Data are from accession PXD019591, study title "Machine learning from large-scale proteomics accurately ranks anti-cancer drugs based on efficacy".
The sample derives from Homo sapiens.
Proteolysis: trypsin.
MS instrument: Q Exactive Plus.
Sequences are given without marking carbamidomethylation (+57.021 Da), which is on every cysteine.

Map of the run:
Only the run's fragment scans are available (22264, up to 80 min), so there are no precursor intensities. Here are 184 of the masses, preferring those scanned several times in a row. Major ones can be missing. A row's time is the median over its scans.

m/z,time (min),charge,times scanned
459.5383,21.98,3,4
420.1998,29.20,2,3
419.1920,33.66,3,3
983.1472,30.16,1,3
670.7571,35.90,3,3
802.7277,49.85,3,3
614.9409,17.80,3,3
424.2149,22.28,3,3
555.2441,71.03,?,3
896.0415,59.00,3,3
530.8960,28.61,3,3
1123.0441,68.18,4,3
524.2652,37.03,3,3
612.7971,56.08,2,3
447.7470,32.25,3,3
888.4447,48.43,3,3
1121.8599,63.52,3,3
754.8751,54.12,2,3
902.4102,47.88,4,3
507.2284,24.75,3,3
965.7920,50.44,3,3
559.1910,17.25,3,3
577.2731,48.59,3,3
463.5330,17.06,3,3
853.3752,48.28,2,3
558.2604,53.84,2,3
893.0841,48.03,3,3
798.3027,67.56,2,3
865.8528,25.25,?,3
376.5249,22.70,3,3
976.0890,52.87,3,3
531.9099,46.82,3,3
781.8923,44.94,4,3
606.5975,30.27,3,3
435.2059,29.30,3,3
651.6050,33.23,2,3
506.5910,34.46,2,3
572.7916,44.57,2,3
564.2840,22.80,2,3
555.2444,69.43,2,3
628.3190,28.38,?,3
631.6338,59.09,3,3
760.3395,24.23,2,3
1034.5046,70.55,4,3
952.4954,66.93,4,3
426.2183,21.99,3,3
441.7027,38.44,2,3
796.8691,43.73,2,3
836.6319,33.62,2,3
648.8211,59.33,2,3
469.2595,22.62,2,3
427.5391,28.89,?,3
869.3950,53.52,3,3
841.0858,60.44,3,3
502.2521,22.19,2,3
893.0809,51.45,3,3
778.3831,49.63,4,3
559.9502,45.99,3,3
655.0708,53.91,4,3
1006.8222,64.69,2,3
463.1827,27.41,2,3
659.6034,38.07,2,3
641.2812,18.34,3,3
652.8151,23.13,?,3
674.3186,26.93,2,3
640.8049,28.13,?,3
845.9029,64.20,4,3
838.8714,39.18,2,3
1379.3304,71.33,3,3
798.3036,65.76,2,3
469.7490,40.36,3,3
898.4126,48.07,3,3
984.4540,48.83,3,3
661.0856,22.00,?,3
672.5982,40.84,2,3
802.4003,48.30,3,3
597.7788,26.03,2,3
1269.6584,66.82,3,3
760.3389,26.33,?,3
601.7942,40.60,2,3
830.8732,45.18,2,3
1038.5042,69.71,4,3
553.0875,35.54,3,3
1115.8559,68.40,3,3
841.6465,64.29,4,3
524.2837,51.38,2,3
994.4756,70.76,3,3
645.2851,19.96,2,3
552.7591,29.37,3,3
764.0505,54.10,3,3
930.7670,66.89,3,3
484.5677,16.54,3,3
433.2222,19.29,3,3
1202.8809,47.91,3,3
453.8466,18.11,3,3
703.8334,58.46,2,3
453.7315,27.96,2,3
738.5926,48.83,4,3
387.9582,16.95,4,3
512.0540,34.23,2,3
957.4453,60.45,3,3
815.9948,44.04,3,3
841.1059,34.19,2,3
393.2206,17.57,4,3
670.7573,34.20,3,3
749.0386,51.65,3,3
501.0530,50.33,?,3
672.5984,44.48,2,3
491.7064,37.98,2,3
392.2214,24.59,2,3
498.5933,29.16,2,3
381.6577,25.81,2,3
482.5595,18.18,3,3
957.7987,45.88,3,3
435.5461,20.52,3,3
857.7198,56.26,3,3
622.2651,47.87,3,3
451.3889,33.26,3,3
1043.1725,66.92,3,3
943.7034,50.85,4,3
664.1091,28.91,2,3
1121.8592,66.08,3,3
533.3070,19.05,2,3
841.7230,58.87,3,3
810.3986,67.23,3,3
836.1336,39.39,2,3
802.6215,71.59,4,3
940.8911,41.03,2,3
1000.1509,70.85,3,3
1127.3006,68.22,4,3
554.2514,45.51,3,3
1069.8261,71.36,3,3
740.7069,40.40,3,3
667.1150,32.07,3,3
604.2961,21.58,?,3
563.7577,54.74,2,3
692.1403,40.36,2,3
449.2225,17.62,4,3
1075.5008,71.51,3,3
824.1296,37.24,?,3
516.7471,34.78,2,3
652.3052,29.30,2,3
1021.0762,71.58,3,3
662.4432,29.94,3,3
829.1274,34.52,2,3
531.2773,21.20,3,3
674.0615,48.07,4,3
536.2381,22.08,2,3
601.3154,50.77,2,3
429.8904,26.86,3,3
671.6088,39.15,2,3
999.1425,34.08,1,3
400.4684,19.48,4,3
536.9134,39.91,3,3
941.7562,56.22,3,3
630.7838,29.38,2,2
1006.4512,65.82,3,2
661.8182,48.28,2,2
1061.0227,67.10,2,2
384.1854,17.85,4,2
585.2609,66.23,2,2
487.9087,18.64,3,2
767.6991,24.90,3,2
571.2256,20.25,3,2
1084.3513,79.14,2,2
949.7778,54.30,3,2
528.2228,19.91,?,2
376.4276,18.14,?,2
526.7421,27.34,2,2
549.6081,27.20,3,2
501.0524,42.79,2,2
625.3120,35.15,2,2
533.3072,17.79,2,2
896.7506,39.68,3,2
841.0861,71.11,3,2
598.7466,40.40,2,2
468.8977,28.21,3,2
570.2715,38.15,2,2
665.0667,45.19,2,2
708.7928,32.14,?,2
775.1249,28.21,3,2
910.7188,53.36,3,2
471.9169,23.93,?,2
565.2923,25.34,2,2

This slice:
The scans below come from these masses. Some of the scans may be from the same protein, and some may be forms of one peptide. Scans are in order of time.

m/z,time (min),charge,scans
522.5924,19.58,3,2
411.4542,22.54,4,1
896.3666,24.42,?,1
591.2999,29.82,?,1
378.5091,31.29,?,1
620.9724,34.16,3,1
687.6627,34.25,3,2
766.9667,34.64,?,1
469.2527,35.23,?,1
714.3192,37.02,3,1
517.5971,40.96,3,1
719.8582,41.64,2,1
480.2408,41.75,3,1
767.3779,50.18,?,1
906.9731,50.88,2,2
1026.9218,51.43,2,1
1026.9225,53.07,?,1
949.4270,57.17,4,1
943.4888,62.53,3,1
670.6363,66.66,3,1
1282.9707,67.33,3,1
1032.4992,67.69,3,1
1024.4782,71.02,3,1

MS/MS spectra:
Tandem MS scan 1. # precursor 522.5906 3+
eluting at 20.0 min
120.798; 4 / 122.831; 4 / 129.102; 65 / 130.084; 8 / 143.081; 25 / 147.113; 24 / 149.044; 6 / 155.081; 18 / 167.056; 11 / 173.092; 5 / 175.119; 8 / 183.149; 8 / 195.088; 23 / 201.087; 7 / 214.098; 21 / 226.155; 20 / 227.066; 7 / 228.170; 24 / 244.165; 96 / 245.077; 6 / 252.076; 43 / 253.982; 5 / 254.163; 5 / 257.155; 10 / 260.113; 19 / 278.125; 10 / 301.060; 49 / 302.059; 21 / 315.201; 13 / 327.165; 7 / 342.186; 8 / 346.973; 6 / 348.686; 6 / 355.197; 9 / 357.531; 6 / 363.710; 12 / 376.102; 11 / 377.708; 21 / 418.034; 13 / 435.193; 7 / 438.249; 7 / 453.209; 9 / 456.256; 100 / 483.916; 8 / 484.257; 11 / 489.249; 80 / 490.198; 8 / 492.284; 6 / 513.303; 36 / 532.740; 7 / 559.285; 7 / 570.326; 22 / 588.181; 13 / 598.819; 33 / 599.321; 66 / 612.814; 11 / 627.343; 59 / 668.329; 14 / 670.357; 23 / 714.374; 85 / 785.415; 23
Candidates: no peptide assigned

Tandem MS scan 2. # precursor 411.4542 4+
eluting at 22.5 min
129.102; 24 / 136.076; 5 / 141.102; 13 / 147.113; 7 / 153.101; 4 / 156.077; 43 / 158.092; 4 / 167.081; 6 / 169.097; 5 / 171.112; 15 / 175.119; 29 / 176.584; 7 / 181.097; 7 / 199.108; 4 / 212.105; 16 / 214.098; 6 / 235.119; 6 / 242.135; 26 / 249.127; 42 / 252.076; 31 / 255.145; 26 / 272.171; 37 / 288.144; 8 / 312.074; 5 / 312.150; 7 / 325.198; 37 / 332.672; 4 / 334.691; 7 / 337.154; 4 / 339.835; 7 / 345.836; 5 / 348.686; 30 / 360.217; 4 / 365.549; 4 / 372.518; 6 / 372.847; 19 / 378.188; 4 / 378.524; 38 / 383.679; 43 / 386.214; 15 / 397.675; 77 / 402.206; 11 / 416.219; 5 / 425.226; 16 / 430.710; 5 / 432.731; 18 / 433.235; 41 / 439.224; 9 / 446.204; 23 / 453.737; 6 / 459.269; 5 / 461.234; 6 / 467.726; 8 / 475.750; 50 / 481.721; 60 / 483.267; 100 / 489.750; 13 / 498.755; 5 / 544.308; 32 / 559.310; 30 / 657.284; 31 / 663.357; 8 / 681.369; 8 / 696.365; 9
Candidates:
- RVS(ph)PHHPAPTPNPR, very high, 99%
Fragment annotation:
y4: 483.267
b6++: 397.675
b8++: 481.721
y2: 272.171
b3-H3PO4: 325.198
b5: 657.284
b5-H3PO4: 559.310
b6-H3PO4++: 348.686
y1: 175.119
y2-NH3: 255.145
y4++: 242.135
b7++: 446.204
b8-H3PO4++: 432.731
internal PN: 212.105
y8++: 425.226
internal PT-CO: 171.112
y3: 386.214
internal PA-CO: 141.102
b6-H3PO4: 696.365
y6: 681.369
y6-H2O: 663.357
internal PT-H2O: 181.097
internal PH: 235.119
internal PA: 169.097
y6-NH3++: 332.672
internal PT: 199.108
y1-NH3: 158.092

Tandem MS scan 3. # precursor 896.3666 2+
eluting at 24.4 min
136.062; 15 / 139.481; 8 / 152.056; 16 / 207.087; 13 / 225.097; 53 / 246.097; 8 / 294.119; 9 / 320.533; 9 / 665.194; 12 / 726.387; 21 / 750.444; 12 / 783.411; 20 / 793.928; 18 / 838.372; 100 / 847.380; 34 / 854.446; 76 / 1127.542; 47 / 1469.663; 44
Candidates:
- HSS(ph)TGDSADAGPPAAGSAR, low, 60%
- HSST(ph)GDSADAGPPAAGSAR, very low, 30%
Fragment annotation for the leading candidate:
y10: 854.446
b2: 225.097
y13: 1127.542
y17-H3PO4: 1469.663
prec-H3PO4++: 847.380
y8: 726.387
y9: 783.411
b2-H2O: 207.087
b6: 665.194
b3-H3PO4: 294.119

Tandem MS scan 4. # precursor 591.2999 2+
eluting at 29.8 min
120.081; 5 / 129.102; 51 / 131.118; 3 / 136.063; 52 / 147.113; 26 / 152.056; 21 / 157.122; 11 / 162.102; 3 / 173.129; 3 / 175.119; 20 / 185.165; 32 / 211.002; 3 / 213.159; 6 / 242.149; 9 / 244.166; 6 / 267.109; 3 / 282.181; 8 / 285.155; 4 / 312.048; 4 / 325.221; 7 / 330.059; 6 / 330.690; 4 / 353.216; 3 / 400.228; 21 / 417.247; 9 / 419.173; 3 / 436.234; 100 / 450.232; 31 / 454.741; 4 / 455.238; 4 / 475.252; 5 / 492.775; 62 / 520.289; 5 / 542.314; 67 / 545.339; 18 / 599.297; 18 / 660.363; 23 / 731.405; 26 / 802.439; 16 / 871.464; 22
Candidates:
- VLS(ph)AADKGNVK, very high, 99%
Fragment annotation:
y9-H3PO4++: 436.234
prec-H3PO4++: 542.314
y10-H3PO4++: 492.775
y1-H2O: 129.102
a2: 185.165
y1: 147.113
y7: 731.405
y6: 660.363
y9-H3PO4: 871.464
y5: 545.339
y8: 802.439
y4: 417.247
b3-H3PO4: 282.181
b2: 213.159
y6++: 330.690
b4-H3PO4: 353.216

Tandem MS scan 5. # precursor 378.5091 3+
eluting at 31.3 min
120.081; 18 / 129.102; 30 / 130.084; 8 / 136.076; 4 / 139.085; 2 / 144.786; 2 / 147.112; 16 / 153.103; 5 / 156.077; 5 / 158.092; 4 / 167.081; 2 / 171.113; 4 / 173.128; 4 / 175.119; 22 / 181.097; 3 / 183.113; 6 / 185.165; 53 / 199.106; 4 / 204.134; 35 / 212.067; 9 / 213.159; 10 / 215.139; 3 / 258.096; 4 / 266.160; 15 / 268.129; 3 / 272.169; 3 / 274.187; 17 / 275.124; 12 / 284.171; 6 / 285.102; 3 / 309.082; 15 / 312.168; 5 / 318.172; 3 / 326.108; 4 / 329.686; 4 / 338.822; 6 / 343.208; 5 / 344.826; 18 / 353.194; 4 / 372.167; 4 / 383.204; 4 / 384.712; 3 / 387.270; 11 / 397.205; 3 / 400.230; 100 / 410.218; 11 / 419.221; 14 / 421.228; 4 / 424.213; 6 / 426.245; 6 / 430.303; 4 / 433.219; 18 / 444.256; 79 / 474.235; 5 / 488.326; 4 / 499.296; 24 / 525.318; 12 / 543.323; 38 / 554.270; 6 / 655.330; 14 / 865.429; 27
Candidates:
- TPS(ph)ISFHHK, high, 85%
- T(ph)PSISFHHK, very low, 5%
Fragment annotation for the leading candidate:
y1-H2O: 129.102
y8+++: 344.826
imm(F): 120.081
y1: 147.112
y2-H2O: 266.160
y7-H3PO4++: 419.221
y5: 655.330
y1-NH3: 130.084
y2: 284.171
b2: 199.106
a2: 171.113
y3: 421.228
y6++: 384.712
b2-H2O: 181.097
b3-H3PO4: 268.129

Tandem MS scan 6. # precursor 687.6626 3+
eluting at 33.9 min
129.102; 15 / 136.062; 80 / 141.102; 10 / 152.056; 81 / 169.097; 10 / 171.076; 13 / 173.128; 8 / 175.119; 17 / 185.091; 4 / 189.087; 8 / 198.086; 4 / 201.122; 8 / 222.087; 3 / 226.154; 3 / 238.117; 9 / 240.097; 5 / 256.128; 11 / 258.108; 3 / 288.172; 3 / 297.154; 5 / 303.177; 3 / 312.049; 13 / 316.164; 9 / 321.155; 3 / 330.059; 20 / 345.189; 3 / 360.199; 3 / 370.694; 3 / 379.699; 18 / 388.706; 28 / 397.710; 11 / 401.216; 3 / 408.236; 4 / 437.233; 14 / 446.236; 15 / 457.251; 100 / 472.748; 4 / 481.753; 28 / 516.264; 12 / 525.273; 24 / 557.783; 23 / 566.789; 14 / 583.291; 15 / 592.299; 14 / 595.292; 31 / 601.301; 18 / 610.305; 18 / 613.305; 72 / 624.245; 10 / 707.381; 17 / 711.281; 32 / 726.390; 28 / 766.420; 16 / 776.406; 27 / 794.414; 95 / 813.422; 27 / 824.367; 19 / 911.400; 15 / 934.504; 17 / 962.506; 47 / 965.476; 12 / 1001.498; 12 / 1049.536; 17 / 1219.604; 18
Candidates:
- RPPGPTTSPASTSLSS(ph)PGQR, very high, 98%
Fragment annotation:
y4: 457.251
b8: 794.414
y6-H3PO4: 613.305
b10: 962.506
y6: 711.281
y7-H3PO4: 726.390
b10++: 481.753
b8-H2O++: 388.706
b8-H2O: 776.406
y8-H3PO4: 813.422
b11++: 525.273
y7: 824.367
b13-H2O: 1219.604
b13-H2O++: 610.305
b7: 707.381
a10: 934.504
b11: 1049.536
y1: 175.119
a8: 766.420
y8: 911.400
b9++: 446.236
b9-H2O++: 437.233
b12-H2O++: 566.789
internal TS-H2O: 171.076
b11-H2O++: 516.264
y10-H3PO4: 1001.498
b8++: 397.710
internal GPT: 256.128
internal PA-CO: 141.102
internal PA: 169.097
y5: 624.245
internal GPT-H2O: 238.117
internal TS: 189.087
internal SL-CO: 173.128
internal SL: 201.122
b10-H2O++: 472.748
internal SP: 185.091
b4: 408.236
y2: 303.177
b7-H2O++: 345.189
y3: 360.199

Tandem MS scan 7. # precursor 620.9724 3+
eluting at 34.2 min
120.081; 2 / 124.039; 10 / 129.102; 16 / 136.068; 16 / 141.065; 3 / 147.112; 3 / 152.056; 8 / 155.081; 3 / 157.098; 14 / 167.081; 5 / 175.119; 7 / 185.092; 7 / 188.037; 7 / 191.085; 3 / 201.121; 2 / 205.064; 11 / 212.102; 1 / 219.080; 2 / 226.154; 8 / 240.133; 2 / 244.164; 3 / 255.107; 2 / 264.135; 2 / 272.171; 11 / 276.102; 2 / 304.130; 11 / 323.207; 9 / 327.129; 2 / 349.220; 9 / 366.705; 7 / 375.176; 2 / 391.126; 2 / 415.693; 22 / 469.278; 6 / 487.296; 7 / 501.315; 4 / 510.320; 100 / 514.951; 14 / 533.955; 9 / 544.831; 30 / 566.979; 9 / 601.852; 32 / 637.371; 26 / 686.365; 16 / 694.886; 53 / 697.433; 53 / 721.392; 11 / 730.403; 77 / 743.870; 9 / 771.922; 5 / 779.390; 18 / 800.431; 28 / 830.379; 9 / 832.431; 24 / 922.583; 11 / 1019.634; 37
Candidates:
- VGM(ox)ADANS(ph)PPKPLSKPR, very high, 99%
Fragment annotation:
y9++: 510.320
y14-H3PO4++: 730.403
y13-H3PO4++: 694.886
y6: 697.433
y9: 1019.634
y11-H3PO4++: 601.852
y10-H3PO4++: 544.831
y12-H3PO4++: 637.371
y16-H3PO4++: 832.431
y14++: 779.390
y12++: 686.365
a2: 129.102
b2: 157.098
internal GM(ox): 205.064
b3: 304.130
y8: 922.583
y2: 272.171
y6++: 349.220
internal PPK: 323.207
y13++: 743.870
internal PK: 226.154
y4: 487.296
y1: 175.119
y9-H2O++: 501.315
internal M(ox)A-CO: 191.085
internal GM(ox)AD: 391.126
internal M(ox)A: 219.080
b3-CH4SO: 240.133
internal LS: 201.121
internal GM(ox)A: 276.102

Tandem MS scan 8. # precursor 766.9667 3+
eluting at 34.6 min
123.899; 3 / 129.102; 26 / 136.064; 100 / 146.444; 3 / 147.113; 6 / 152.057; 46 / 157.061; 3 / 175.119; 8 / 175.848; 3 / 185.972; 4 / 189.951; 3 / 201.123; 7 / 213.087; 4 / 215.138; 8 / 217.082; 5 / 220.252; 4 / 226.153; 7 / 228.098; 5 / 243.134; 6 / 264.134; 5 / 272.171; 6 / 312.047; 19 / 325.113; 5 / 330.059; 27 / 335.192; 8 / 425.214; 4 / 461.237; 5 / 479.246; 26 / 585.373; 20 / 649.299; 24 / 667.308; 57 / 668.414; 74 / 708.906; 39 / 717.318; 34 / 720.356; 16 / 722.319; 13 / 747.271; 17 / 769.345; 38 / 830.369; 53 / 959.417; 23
Candidates:
- VSTHSQEMDS(ph)GTEYGMGSSTK, moderate, 80%
- VSTHSQEMDSGT(ph)EYGMGSSTK, very low, 5%
Fragment annotation for the leading candidate:
y7: 667.308
y8: 830.369
b7: 769.345
y5: 479.246
y1-H2O: 129.102
y7-H2O: 649.299
y9: 959.417
y3: 335.192
y1: 147.113
y5-H2O: 461.237
b4: 425.214

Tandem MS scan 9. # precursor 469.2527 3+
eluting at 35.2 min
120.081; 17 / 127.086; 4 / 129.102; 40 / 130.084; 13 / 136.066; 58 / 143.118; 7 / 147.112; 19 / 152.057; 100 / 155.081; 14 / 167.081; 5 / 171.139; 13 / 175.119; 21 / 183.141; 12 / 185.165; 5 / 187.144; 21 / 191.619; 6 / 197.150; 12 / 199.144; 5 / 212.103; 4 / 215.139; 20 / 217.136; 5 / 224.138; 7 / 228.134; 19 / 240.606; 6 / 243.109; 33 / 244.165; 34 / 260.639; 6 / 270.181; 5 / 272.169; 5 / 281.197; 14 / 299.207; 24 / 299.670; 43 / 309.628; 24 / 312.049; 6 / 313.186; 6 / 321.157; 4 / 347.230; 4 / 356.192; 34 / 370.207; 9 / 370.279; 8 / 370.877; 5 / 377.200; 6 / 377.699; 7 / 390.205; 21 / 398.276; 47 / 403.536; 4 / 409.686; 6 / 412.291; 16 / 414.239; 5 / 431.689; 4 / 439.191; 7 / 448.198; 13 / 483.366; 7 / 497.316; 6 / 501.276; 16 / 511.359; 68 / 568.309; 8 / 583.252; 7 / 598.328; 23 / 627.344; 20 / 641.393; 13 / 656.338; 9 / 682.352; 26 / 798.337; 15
Candidates:
- KAVVLPGGTATS(ph)PK, high, 90%
- KAVVLPGGTAT(ph)SPK, very low, 5%
Fragment annotation for the leading candidate:
b5: 511.359
b4: 398.276
y1-H2O: 129.102
y2: 244.165
b3: 299.207
y1: 147.112
y8: 798.337
b3-H2O: 281.197
y9++: 448.198
y1-NH3: 130.084
a4: 370.279
a5: 483.366
y5: 583.252
y9-H2O++: 439.191
y3-H3PO4: 313.186
internal AVV: 270.181
internal PGG: 212.103

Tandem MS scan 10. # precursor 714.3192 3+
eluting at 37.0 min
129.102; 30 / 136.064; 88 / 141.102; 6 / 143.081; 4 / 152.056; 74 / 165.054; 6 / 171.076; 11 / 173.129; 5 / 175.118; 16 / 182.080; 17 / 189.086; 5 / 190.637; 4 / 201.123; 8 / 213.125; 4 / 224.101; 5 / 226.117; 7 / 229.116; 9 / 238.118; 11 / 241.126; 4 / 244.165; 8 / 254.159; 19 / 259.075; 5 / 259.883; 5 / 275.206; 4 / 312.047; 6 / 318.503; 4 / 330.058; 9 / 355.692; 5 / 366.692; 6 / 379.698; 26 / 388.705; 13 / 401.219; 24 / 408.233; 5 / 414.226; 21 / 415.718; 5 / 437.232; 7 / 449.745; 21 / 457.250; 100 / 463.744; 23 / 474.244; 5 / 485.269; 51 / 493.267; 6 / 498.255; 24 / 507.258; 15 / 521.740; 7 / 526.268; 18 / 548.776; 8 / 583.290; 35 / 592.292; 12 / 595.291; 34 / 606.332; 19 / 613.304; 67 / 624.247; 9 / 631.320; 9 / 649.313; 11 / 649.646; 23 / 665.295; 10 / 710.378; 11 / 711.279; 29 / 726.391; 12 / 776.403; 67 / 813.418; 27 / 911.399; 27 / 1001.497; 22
Relative to scan 6, the neutral mass is about 79.97 Da heavier. Recurring here: that scan's b4, y1, y4, y5, y6 and y8. Shifted by that mass, divided by the ion's charge: scan 6's b10++ to 521.740.
Candidates:
- RPPGPTTS(ph)PASTSLSS(ph)PGQR, moderate, 75%
- RPPGPTT(ph)SPASTSLSS(ph)PGQR, very low, 20%
Fragment annotation for the leading candidate:
y4: 457.250
y6-H3PO4: 613.304
b8-H3PO4: 776.403
y6: 711.279
y8: 911.399
y8-H3PO4: 813.418
y10-H3PO4: 1001.497
b6: 606.332
b2: 254.159
y5-H3PO4: 526.268
y1: 175.118
b8-H3PO4++: 388.705
y7-H3PO4: 726.391
internal ST-H2O: 171.076
y5: 624.247
internal SL: 201.123
b9-H3PO4++: 437.232
b10++: 521.740
b4: 408.233
internal ST: 189.086
internal SL-CO: 173.129

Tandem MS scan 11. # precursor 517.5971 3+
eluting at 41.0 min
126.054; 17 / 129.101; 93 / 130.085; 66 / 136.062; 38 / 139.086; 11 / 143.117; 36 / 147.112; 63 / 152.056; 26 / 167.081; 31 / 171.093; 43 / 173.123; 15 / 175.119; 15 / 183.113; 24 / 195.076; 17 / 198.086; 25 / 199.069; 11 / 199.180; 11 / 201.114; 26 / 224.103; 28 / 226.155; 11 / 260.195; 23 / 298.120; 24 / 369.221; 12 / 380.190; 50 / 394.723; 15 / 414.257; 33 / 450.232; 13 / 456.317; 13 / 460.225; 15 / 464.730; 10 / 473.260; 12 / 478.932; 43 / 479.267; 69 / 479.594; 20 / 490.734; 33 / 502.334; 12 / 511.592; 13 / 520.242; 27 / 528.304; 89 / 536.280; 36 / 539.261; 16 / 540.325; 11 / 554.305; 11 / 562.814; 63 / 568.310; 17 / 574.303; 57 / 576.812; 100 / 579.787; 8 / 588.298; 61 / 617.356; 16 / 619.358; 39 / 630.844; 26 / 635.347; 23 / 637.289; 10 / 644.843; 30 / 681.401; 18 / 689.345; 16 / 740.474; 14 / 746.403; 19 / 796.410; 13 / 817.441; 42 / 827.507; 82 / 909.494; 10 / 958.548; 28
Candidates:
- QSLS(ph)PMSQRPVLK, very high, 99%
Fragment annotation:
y1-H2O: 129.101
y9++: 528.304
y7: 827.507
y1-NH3: 130.085
y1: 147.112
y10-H3PO4++: 562.814
y11-H3PO4++: 619.358
y7++: 414.257
y8: 958.548
b2-H2O: 198.086
y2: 260.195
y6: 740.474
prec-H2O+++: 511.592
y4: 456.317
b2-NH3: 199.069
b11-H2O++: 637.289

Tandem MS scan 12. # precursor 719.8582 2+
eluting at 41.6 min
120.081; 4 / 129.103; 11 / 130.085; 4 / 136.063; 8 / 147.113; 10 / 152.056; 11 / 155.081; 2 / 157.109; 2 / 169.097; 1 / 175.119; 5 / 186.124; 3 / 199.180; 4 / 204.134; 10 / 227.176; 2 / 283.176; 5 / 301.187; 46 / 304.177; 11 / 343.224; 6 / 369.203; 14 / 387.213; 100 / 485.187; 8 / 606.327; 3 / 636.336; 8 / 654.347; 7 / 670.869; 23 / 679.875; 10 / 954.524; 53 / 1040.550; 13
Candidates:
- RFT(ph)PPSTALSPGK, high, 90%
Fragment annotation:
b3-H3PO4: 387.213
y10: 954.524
y3: 301.187
prec-H3PO4++: 670.869
b10-H3PO4: 1040.550
b2: 304.177
y1-H2O: 129.103
y2: 204.134
y1: 147.113
b3: 485.187
y3-H2O: 283.176
y1-NH3: 130.085
imm(F): 120.081
y2-H2O: 186.124
internal PG: 155.081

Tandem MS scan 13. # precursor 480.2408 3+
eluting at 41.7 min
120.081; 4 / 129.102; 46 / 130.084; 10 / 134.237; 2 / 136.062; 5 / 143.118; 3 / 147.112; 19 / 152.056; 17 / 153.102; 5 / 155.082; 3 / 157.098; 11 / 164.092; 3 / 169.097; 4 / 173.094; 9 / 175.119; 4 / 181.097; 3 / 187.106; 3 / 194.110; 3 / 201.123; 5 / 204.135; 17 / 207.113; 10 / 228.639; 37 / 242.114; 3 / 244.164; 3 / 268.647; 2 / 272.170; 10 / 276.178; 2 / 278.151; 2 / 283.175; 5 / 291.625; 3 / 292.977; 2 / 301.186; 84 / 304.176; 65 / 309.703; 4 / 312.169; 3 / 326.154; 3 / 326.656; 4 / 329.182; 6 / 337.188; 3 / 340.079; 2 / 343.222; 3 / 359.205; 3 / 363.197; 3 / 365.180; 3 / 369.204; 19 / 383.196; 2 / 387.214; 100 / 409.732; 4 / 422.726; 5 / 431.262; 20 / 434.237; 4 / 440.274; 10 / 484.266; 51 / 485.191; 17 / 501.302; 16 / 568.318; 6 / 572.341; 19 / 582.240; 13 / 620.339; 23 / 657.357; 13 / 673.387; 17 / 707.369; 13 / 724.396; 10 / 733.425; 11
Same neutral mass as scan 12, at another charge and at about the same time. The peaks in common include that scan's b2, b3, y1, y2 and y3.
Candidates:
- RFT(ph)PPSTALSPGK, very high, 99%
Fragment annotation:
b3-H3PO4: 387.214
y3: 301.186
b2: 304.176
b4-H3PO4: 484.266
y1-H2O: 129.102
y1: 147.112
y6: 572.341
y2: 204.135
b3: 485.191
y7: 673.387
y5: 501.302
b4: 582.240
y1-NH3: 130.084
y3-H2O: 283.175
internal LS: 201.123
imm(F): 120.081
b3-H3PO4++: 194.110
y2-NH3: 187.106
b4++: 291.625
internal PG: 155.082
internal SPG: 242.114
a2: 276.178

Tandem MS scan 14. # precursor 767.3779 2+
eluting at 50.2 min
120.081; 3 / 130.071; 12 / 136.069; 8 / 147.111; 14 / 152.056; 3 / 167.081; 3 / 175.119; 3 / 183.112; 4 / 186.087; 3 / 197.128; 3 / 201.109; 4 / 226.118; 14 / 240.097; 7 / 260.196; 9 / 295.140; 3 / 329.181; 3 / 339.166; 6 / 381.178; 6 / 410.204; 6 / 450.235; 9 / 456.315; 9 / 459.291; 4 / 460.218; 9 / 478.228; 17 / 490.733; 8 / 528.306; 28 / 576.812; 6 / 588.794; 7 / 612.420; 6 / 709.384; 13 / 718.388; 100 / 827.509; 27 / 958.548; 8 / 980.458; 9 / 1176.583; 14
Relative to scan 11, the neutral mass is about 17.03 Da lighter. Shared peaks include that scan's y1, y2, y4, y7, y8 and y9++.
Candidates:
- (pyro)-QSLS(ph)PMSQRPVLK, high, 90%
- (pyro)-QS(ph)LSPMSQRPVLK, very low, 5%
Fragment annotation for the leading candidate:
prec-H3PO4++: 718.388
y9++: 528.306
y7: 827.509
b5-H3PO4: 478.228
y1: 147.111
b11-H3PO4: 1176.583
b9-H3PO4: 980.458
y4: 456.315
y2: 260.196
y8: 958.548
b9-H3PO4++: 490.733
b11-H3PO4++: 588.794
y5: 612.420
b4-H3PO4: 381.178
internal PV: 197.128

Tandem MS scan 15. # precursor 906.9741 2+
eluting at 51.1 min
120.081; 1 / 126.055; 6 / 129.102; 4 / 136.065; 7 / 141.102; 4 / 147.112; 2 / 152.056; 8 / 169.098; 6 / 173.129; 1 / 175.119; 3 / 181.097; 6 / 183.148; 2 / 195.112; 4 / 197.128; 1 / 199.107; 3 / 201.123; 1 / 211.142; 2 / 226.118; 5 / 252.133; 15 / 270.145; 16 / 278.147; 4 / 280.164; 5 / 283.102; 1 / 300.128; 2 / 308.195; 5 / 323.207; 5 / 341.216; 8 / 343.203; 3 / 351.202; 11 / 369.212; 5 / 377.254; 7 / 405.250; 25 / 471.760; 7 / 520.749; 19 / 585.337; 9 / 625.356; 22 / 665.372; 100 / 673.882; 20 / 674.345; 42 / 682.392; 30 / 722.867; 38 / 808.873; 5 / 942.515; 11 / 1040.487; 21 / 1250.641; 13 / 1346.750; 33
Candidates:
- APTVPPPLPPT(ph)PPQPAR, very high, 99%
Fragment annotation:
y6: 665.372
y12++: 674.345
y13++: 722.867
y13-H3PO4: 1346.750
internal PPPL: 405.250
y12-H3PO4++: 625.356
y9: 1040.487
y13-H3PO4++: 673.882
y9++: 520.749
b3: 270.145
b3-H2O: 252.133
y11: 1250.641
y9-H3PO4: 942.515
b4-H2O: 351.202
a4: 341.216
y9-H3PO4++: 471.760
internal PT-H2O: 181.097
b2: 169.098
b4: 369.212
internal PPL: 308.195
internal PQ: 226.118
internal PP: 195.112
a2: 141.102
y3: 343.203
y1: 175.119
internal PT: 199.107
internal PL-CO: 183.148
internal PL: 211.142
internal VP: 197.128
internal TV-CO: 173.129
internal TV: 201.123

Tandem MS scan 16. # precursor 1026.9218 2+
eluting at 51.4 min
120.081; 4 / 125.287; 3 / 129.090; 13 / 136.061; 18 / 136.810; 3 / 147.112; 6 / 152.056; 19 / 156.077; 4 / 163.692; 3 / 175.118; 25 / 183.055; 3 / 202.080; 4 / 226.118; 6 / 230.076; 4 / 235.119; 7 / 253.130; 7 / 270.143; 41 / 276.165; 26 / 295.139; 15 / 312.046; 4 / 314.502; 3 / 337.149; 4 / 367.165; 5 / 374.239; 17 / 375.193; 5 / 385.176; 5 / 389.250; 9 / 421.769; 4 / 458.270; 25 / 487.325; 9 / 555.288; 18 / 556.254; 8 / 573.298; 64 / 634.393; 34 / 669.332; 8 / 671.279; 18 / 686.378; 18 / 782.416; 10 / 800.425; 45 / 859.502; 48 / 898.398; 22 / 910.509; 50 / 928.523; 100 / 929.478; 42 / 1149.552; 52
Candidates:
- SSLSSNDDGYENIDS(ph)LTR, very high, 98%
Fragment annotation:
y5-H3PO4: 573.298
y10-H3PO4: 1149.552
y7-H3PO4: 800.425
y8-H3PO4: 929.478
b3-H2O: 270.143
y2: 276.165
y1: 175.118
y4-H3PO4: 458.270
y7: 898.398
y6-H3PO4: 686.378
y5: 671.279
y3: 389.250
y4: 556.254
b4: 375.193
internal SN: 202.080
internal ND: 230.076

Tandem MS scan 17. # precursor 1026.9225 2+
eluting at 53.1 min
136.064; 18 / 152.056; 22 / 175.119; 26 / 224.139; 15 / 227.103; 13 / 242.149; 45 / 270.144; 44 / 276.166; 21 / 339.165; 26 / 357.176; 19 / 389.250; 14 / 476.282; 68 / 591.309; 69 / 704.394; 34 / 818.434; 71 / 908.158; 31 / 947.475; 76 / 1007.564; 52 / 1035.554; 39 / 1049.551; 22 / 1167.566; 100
Candidates:
- SSLS(ph)SNDDGYENIDSLTR, very low, 35%
- SS(ph)LSSNDDGYENIDSLTR, very low, 35%
- SSLSS(ph)NDDGYENIDSLTR, very low, 20%
- S(ph)SLSSNDDGYENIDSLTR, very low, 10%
Fragment annotation for the leading candidate:
y10: 1167.566
y8: 947.475
y7: 818.434
y5: 591.309
y4: 476.282
b3-H2O: 270.144
y6: 704.394
y1: 175.119
y2: 276.166
b4-H3PO4: 357.176
y3: 389.250

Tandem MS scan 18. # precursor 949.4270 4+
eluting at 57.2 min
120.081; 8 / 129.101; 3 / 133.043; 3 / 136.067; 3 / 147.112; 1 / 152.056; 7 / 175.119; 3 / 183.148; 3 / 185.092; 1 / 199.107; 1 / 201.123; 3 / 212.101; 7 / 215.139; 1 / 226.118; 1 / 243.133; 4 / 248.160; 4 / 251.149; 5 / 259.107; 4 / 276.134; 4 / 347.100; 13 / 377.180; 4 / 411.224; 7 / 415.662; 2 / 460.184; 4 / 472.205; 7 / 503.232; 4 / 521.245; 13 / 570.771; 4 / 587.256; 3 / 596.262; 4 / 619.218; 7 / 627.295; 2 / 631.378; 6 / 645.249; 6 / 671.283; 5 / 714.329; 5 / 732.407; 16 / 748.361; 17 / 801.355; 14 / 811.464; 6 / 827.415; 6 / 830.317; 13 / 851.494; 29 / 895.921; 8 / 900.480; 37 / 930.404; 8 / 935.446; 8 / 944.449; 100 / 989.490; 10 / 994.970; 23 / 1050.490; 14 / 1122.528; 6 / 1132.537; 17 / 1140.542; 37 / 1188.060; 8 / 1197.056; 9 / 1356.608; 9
Candidates:
- LHS(ph)SNPNLCADIEFQTPPSHLTDPLESSTDYTK, moderate, 65%
- LHSS(ph)NPNLCADIEFQTPPSHLTDPLESSTDYTK, very low, 35%
Fragment annotation for the leading candidate:
y17++: 944.449
y10: 1140.542
y18++: 994.970
y20++: 1132.537
y7: 801.355
y19-NH3++: 1050.490
internal CAD: 347.100
b5-H3PO4: 521.245
b7: 830.317
y12: 1356.608
y21++: 1197.056
y17-H2O++: 935.446
y21-H2O++: 1188.060
y16++: 895.921
y8: 930.404
imm(F): 120.081
y3: 411.224
b8++: 472.205
b5: 619.218
internal NP: 212.101
b11++: 645.249
y10-H2O: 1122.528
b2: 251.149
y6: 714.329
internal PNLCAD: 671.283
internal FQ: 276.134
b9-H3PO4++: 503.232
y10++: 570.771
internal IE: 243.133
internal LCAD: 460.184
b11-H3PO4++: 596.262
internal FQT: 377.180
y2: 248.160
imm(C(cam)): 133.043
y1-H2O: 129.101
y5: 627.295
b7++: 415.662
y1: 147.112
internal PS: 185.092
internal TP: 199.107
internal LT: 215.139

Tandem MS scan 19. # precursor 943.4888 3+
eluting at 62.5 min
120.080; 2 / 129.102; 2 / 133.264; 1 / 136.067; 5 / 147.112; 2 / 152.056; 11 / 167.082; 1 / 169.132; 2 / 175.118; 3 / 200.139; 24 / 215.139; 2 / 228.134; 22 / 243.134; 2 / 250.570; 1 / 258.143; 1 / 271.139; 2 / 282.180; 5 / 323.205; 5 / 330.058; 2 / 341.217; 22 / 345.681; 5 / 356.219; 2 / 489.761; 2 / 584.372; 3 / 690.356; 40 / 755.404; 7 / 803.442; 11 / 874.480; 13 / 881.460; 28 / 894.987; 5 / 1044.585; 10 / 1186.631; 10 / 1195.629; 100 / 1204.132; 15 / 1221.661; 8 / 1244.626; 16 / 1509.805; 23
Candidates:
- NLLPAYRPNLS(ph)PPAEAGLALPPTGYR, high, 90%
Fragment annotation:
y23-H3PO4++: 1195.629
y6: 690.356
a2: 200.139
y15: 1509.805
b3: 341.217
b2: 228.134
y23++: 1244.626
y8: 874.480
y7: 803.442
y10: 1044.585
b11-H3PO4: 1221.661
y15++: 755.404
y6++: 345.681
internal LPA: 282.180
b3-H2O: 323.205
y1: 175.118

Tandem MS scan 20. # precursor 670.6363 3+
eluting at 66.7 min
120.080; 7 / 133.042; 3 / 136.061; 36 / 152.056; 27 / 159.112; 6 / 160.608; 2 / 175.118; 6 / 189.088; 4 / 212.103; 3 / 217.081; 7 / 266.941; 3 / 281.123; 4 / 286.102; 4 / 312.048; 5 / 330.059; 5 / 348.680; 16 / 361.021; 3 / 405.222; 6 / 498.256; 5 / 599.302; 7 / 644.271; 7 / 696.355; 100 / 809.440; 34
Candidates:
- TDS(ph)PNFLCSVLPTHWR, high, 90%
- TDSPNFLCS(ph)VLPTHWR, very low, 5%
Fragment annotation for the leading candidate:
y5: 696.355
y6: 809.440
y5++: 348.680
b2: 217.081
b6-H3PO4: 644.271
imm(F): 120.080
y4: 599.302
y6++: 405.222
y1: 175.118
y3: 498.256
a2: 189.088
b3-H3PO4: 286.102
internal PN: 212.103
imm(C(cam)): 133.042

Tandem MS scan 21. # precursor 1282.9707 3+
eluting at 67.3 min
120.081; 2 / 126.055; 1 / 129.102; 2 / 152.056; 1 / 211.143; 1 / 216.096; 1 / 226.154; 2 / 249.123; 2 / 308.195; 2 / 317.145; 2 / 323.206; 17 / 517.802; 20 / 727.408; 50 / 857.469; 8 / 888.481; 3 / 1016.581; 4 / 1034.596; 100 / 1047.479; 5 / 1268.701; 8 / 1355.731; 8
Candidates:
- FTSSQTQS(ph)PTPPKPPSPSFELGLSSFPPLPGAAGNLK, very low, 20%
- FTSSQTQSPTPPKPPS(ph)PSFELGLSSFPPLPGAAGNLK, very low, 10%
- FTSSQTQSPT(ph)PPKPPSPSFELGLSSFPPLPGAAGNLK, very low, 10%
- FTSS(ph)QTQSPTPPKPPSPSFELGLSSFPPLPGAAGNLK, very low, 5%
Fragment annotation for the leading candidate:
y11: 1034.596
y8: 727.408
y11++: 517.802
internal PPK: 323.206
y14: 1355.731
y13: 1268.701
b10-H3PO4: 1047.479
internal PPL: 308.195
y1-H2O: 129.102
imm(F): 120.081
internal SQT: 317.145
internal PK: 226.154
b2: 249.123
internal PL: 211.143
internal SQ: 216.096

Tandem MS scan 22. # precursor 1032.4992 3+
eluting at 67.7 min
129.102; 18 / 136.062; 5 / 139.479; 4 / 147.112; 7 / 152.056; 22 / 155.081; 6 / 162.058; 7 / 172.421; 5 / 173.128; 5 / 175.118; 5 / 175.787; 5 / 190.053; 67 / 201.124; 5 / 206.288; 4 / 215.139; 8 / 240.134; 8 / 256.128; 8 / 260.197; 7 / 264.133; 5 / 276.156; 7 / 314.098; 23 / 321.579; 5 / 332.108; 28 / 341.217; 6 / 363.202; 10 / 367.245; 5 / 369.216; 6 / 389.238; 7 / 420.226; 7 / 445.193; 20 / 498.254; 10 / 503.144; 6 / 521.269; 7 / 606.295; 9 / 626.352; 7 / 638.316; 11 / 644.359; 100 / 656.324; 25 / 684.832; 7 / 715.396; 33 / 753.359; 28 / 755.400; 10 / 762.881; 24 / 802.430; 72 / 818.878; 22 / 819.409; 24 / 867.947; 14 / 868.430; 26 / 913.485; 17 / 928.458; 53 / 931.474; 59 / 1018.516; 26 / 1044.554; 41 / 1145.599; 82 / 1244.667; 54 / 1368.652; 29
Candidates:
- DSELKT(ph)PPS(ph)VGPPSVTVVTLESAPSALEK, low, 40%
- DSELKT(ph)PPSVGPPS(ph)VTVVTLESAPSALEK, very low, 15%
- DSELKTPPS(ph)VGPPS(ph)VTVVTLESAPSALEK, very low, 15%
- DSELKT(ph)PPSVGPPSVT(ph)VVTLESAPSALEK, very low, 10%
Fragment annotation for the leading candidate:
y6: 644.359
y11: 1145.599
y8: 802.430
y9: 931.474
y12: 1244.667
y10: 1044.554
y7: 715.396
b3: 332.108
b6-H3PO4: 656.324
b3-H2O: 314.098
b4: 445.193
y1-H2O: 129.102
internal PSALE: 498.254
internal SAP: 256.128
internal TL: 215.139
y1: 147.112
y3: 389.238
y2: 276.156
y6-H2O: 626.352
internal GP: 155.081
internal VT: 201.124
internal VT-CO: 173.128

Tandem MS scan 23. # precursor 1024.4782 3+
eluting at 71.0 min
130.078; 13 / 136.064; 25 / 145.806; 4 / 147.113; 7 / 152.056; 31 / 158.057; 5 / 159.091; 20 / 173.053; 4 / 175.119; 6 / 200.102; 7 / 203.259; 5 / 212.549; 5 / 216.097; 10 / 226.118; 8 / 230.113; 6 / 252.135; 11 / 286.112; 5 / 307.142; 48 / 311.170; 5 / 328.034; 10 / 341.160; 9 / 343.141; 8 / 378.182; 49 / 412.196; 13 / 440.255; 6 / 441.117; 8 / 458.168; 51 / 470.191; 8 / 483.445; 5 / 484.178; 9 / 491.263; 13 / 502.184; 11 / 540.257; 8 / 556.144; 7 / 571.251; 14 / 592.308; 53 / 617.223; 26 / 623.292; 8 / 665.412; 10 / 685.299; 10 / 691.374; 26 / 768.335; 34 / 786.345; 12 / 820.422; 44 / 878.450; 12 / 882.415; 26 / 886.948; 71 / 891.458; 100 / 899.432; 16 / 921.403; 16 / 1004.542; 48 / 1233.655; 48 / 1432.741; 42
Candidates:
- S(ph)CLDLNTISQSPGWAQTQLAEVTIACK, very high, 99%
Fragment annotation:
y8: 891.458
y16++: 886.948
y5: 592.308
b4-H3PO4: 458.168
y3: 378.182
y2: 307.142
y9: 1004.542
y11: 1233.655
y7: 820.422
y13: 1432.741
y6: 691.374
imm(W): 159.091
b8-H3PO4: 899.432
b5-H3PO4: 571.251
y4: 491.263
internal PGWA: 412.196
y16-NH3++: 878.450
b7-H3PO4: 786.345
b2: 328.034
internal NT: 216.097
b6-H3PO4: 685.299
internal PGW: 341.160
internal PGWAQ: 540.257
b3-H3PO4: 343.141
b3: 441.117
y1: 147.113
b4: 556.144
internal AQ: 200.102
internal QT: 230.113

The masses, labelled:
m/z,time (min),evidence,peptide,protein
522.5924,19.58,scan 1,unknown,-
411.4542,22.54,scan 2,RVS(ph)PHHPAPTPNPR,RUNX1
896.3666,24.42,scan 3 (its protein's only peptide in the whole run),HSS(ph)TGDSADAGPPAAGSAR (site uncertain),CRACD (rests on one peptide)
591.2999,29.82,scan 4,VLS(ph)AADKGNVK,"HBA of Bos taurus (or a close relative), a contaminant"
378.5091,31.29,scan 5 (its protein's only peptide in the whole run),TPS(ph)ISFHHK (site uncertain),CCSER1 (rests on one peptide)
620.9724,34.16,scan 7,VGM(ox)ADANS(ph)PPKPLSKPR,DNMT1
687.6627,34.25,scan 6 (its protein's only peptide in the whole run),RPPGPTTSPASTSLSS(ph)PGQR,PLCB3 (rests on one peptide)
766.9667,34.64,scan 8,VSTHSQEMDS(ph)GTEYGMGSSTK (site uncertain),TNIK
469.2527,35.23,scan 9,KAVVLPGGTATS(ph)PK (site uncertain),ZNF687
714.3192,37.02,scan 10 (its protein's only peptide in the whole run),RPPGPTTS(ph)PASTSLSS(ph)PGQR (site uncertain),PLCB3 (rests on one peptide)
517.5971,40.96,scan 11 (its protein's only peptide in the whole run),QSLS(ph)PMSQRPVLK,DIAPH3 (rests on one peptide)
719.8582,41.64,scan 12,RFT(ph)PPSTALSPGK,RUNX1
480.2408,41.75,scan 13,RFT(ph)PPSTALSPGK,RUNX1
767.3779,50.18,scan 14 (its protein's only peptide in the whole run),(pyro)-QSLS(ph)PMSQRPVLK (site uncertain),DIAPH3 (rests on one peptide)
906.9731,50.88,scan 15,APTVPPPLPPT(ph)PPQPAR,SH3BP1
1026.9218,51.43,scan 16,SSLSSNDDGYENIDS(ph)LTR,GCSAML
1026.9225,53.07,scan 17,SSLS(ph)SNDDGYENIDSLTR (site uncertain),GCSAML
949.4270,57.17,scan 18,LHS(ph)SNPNLCADIEFQTPPSHLTDPLESSTDYTK (site uncertain),OSBPL6
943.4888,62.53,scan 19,NLLPAYRPNLS(ph)PPAEAGLALPPTGYR,ZNF687
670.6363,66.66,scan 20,TDS(ph)PNFLCSVLPTHWR (site uncertain),RUNX1
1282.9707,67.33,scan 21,FTSSQTQS(ph)PTPPKPPSPSFELGLSSFPPLPGAAGNLK (only a guess),"LARP4B, if the peptide is right"
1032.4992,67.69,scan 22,DSELKT(ph)PPS(ph)VGPPSVTVVTLESAPSALEK (only a guess),"SPEN, if the peptide is right"
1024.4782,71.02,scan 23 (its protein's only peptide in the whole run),S(ph)CLDLNTISQSPGWAQTQLAEVTIACK,MACC1 (rests on one peptide)

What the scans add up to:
- Scans 2, 12, 13 and 20: 3 peptides of Runt-related transcription factor 1 (RUNX1, Q01196). These scans cover residues 12-24, 65-80 and 210-223 of its 453 residues.
- Scans 9 and 19: 2 peptides of Zinc finger protein 687 (ZNF687, Q8N1G0). These scans cover residues 422-435 and 509-534 of its 1237 residues.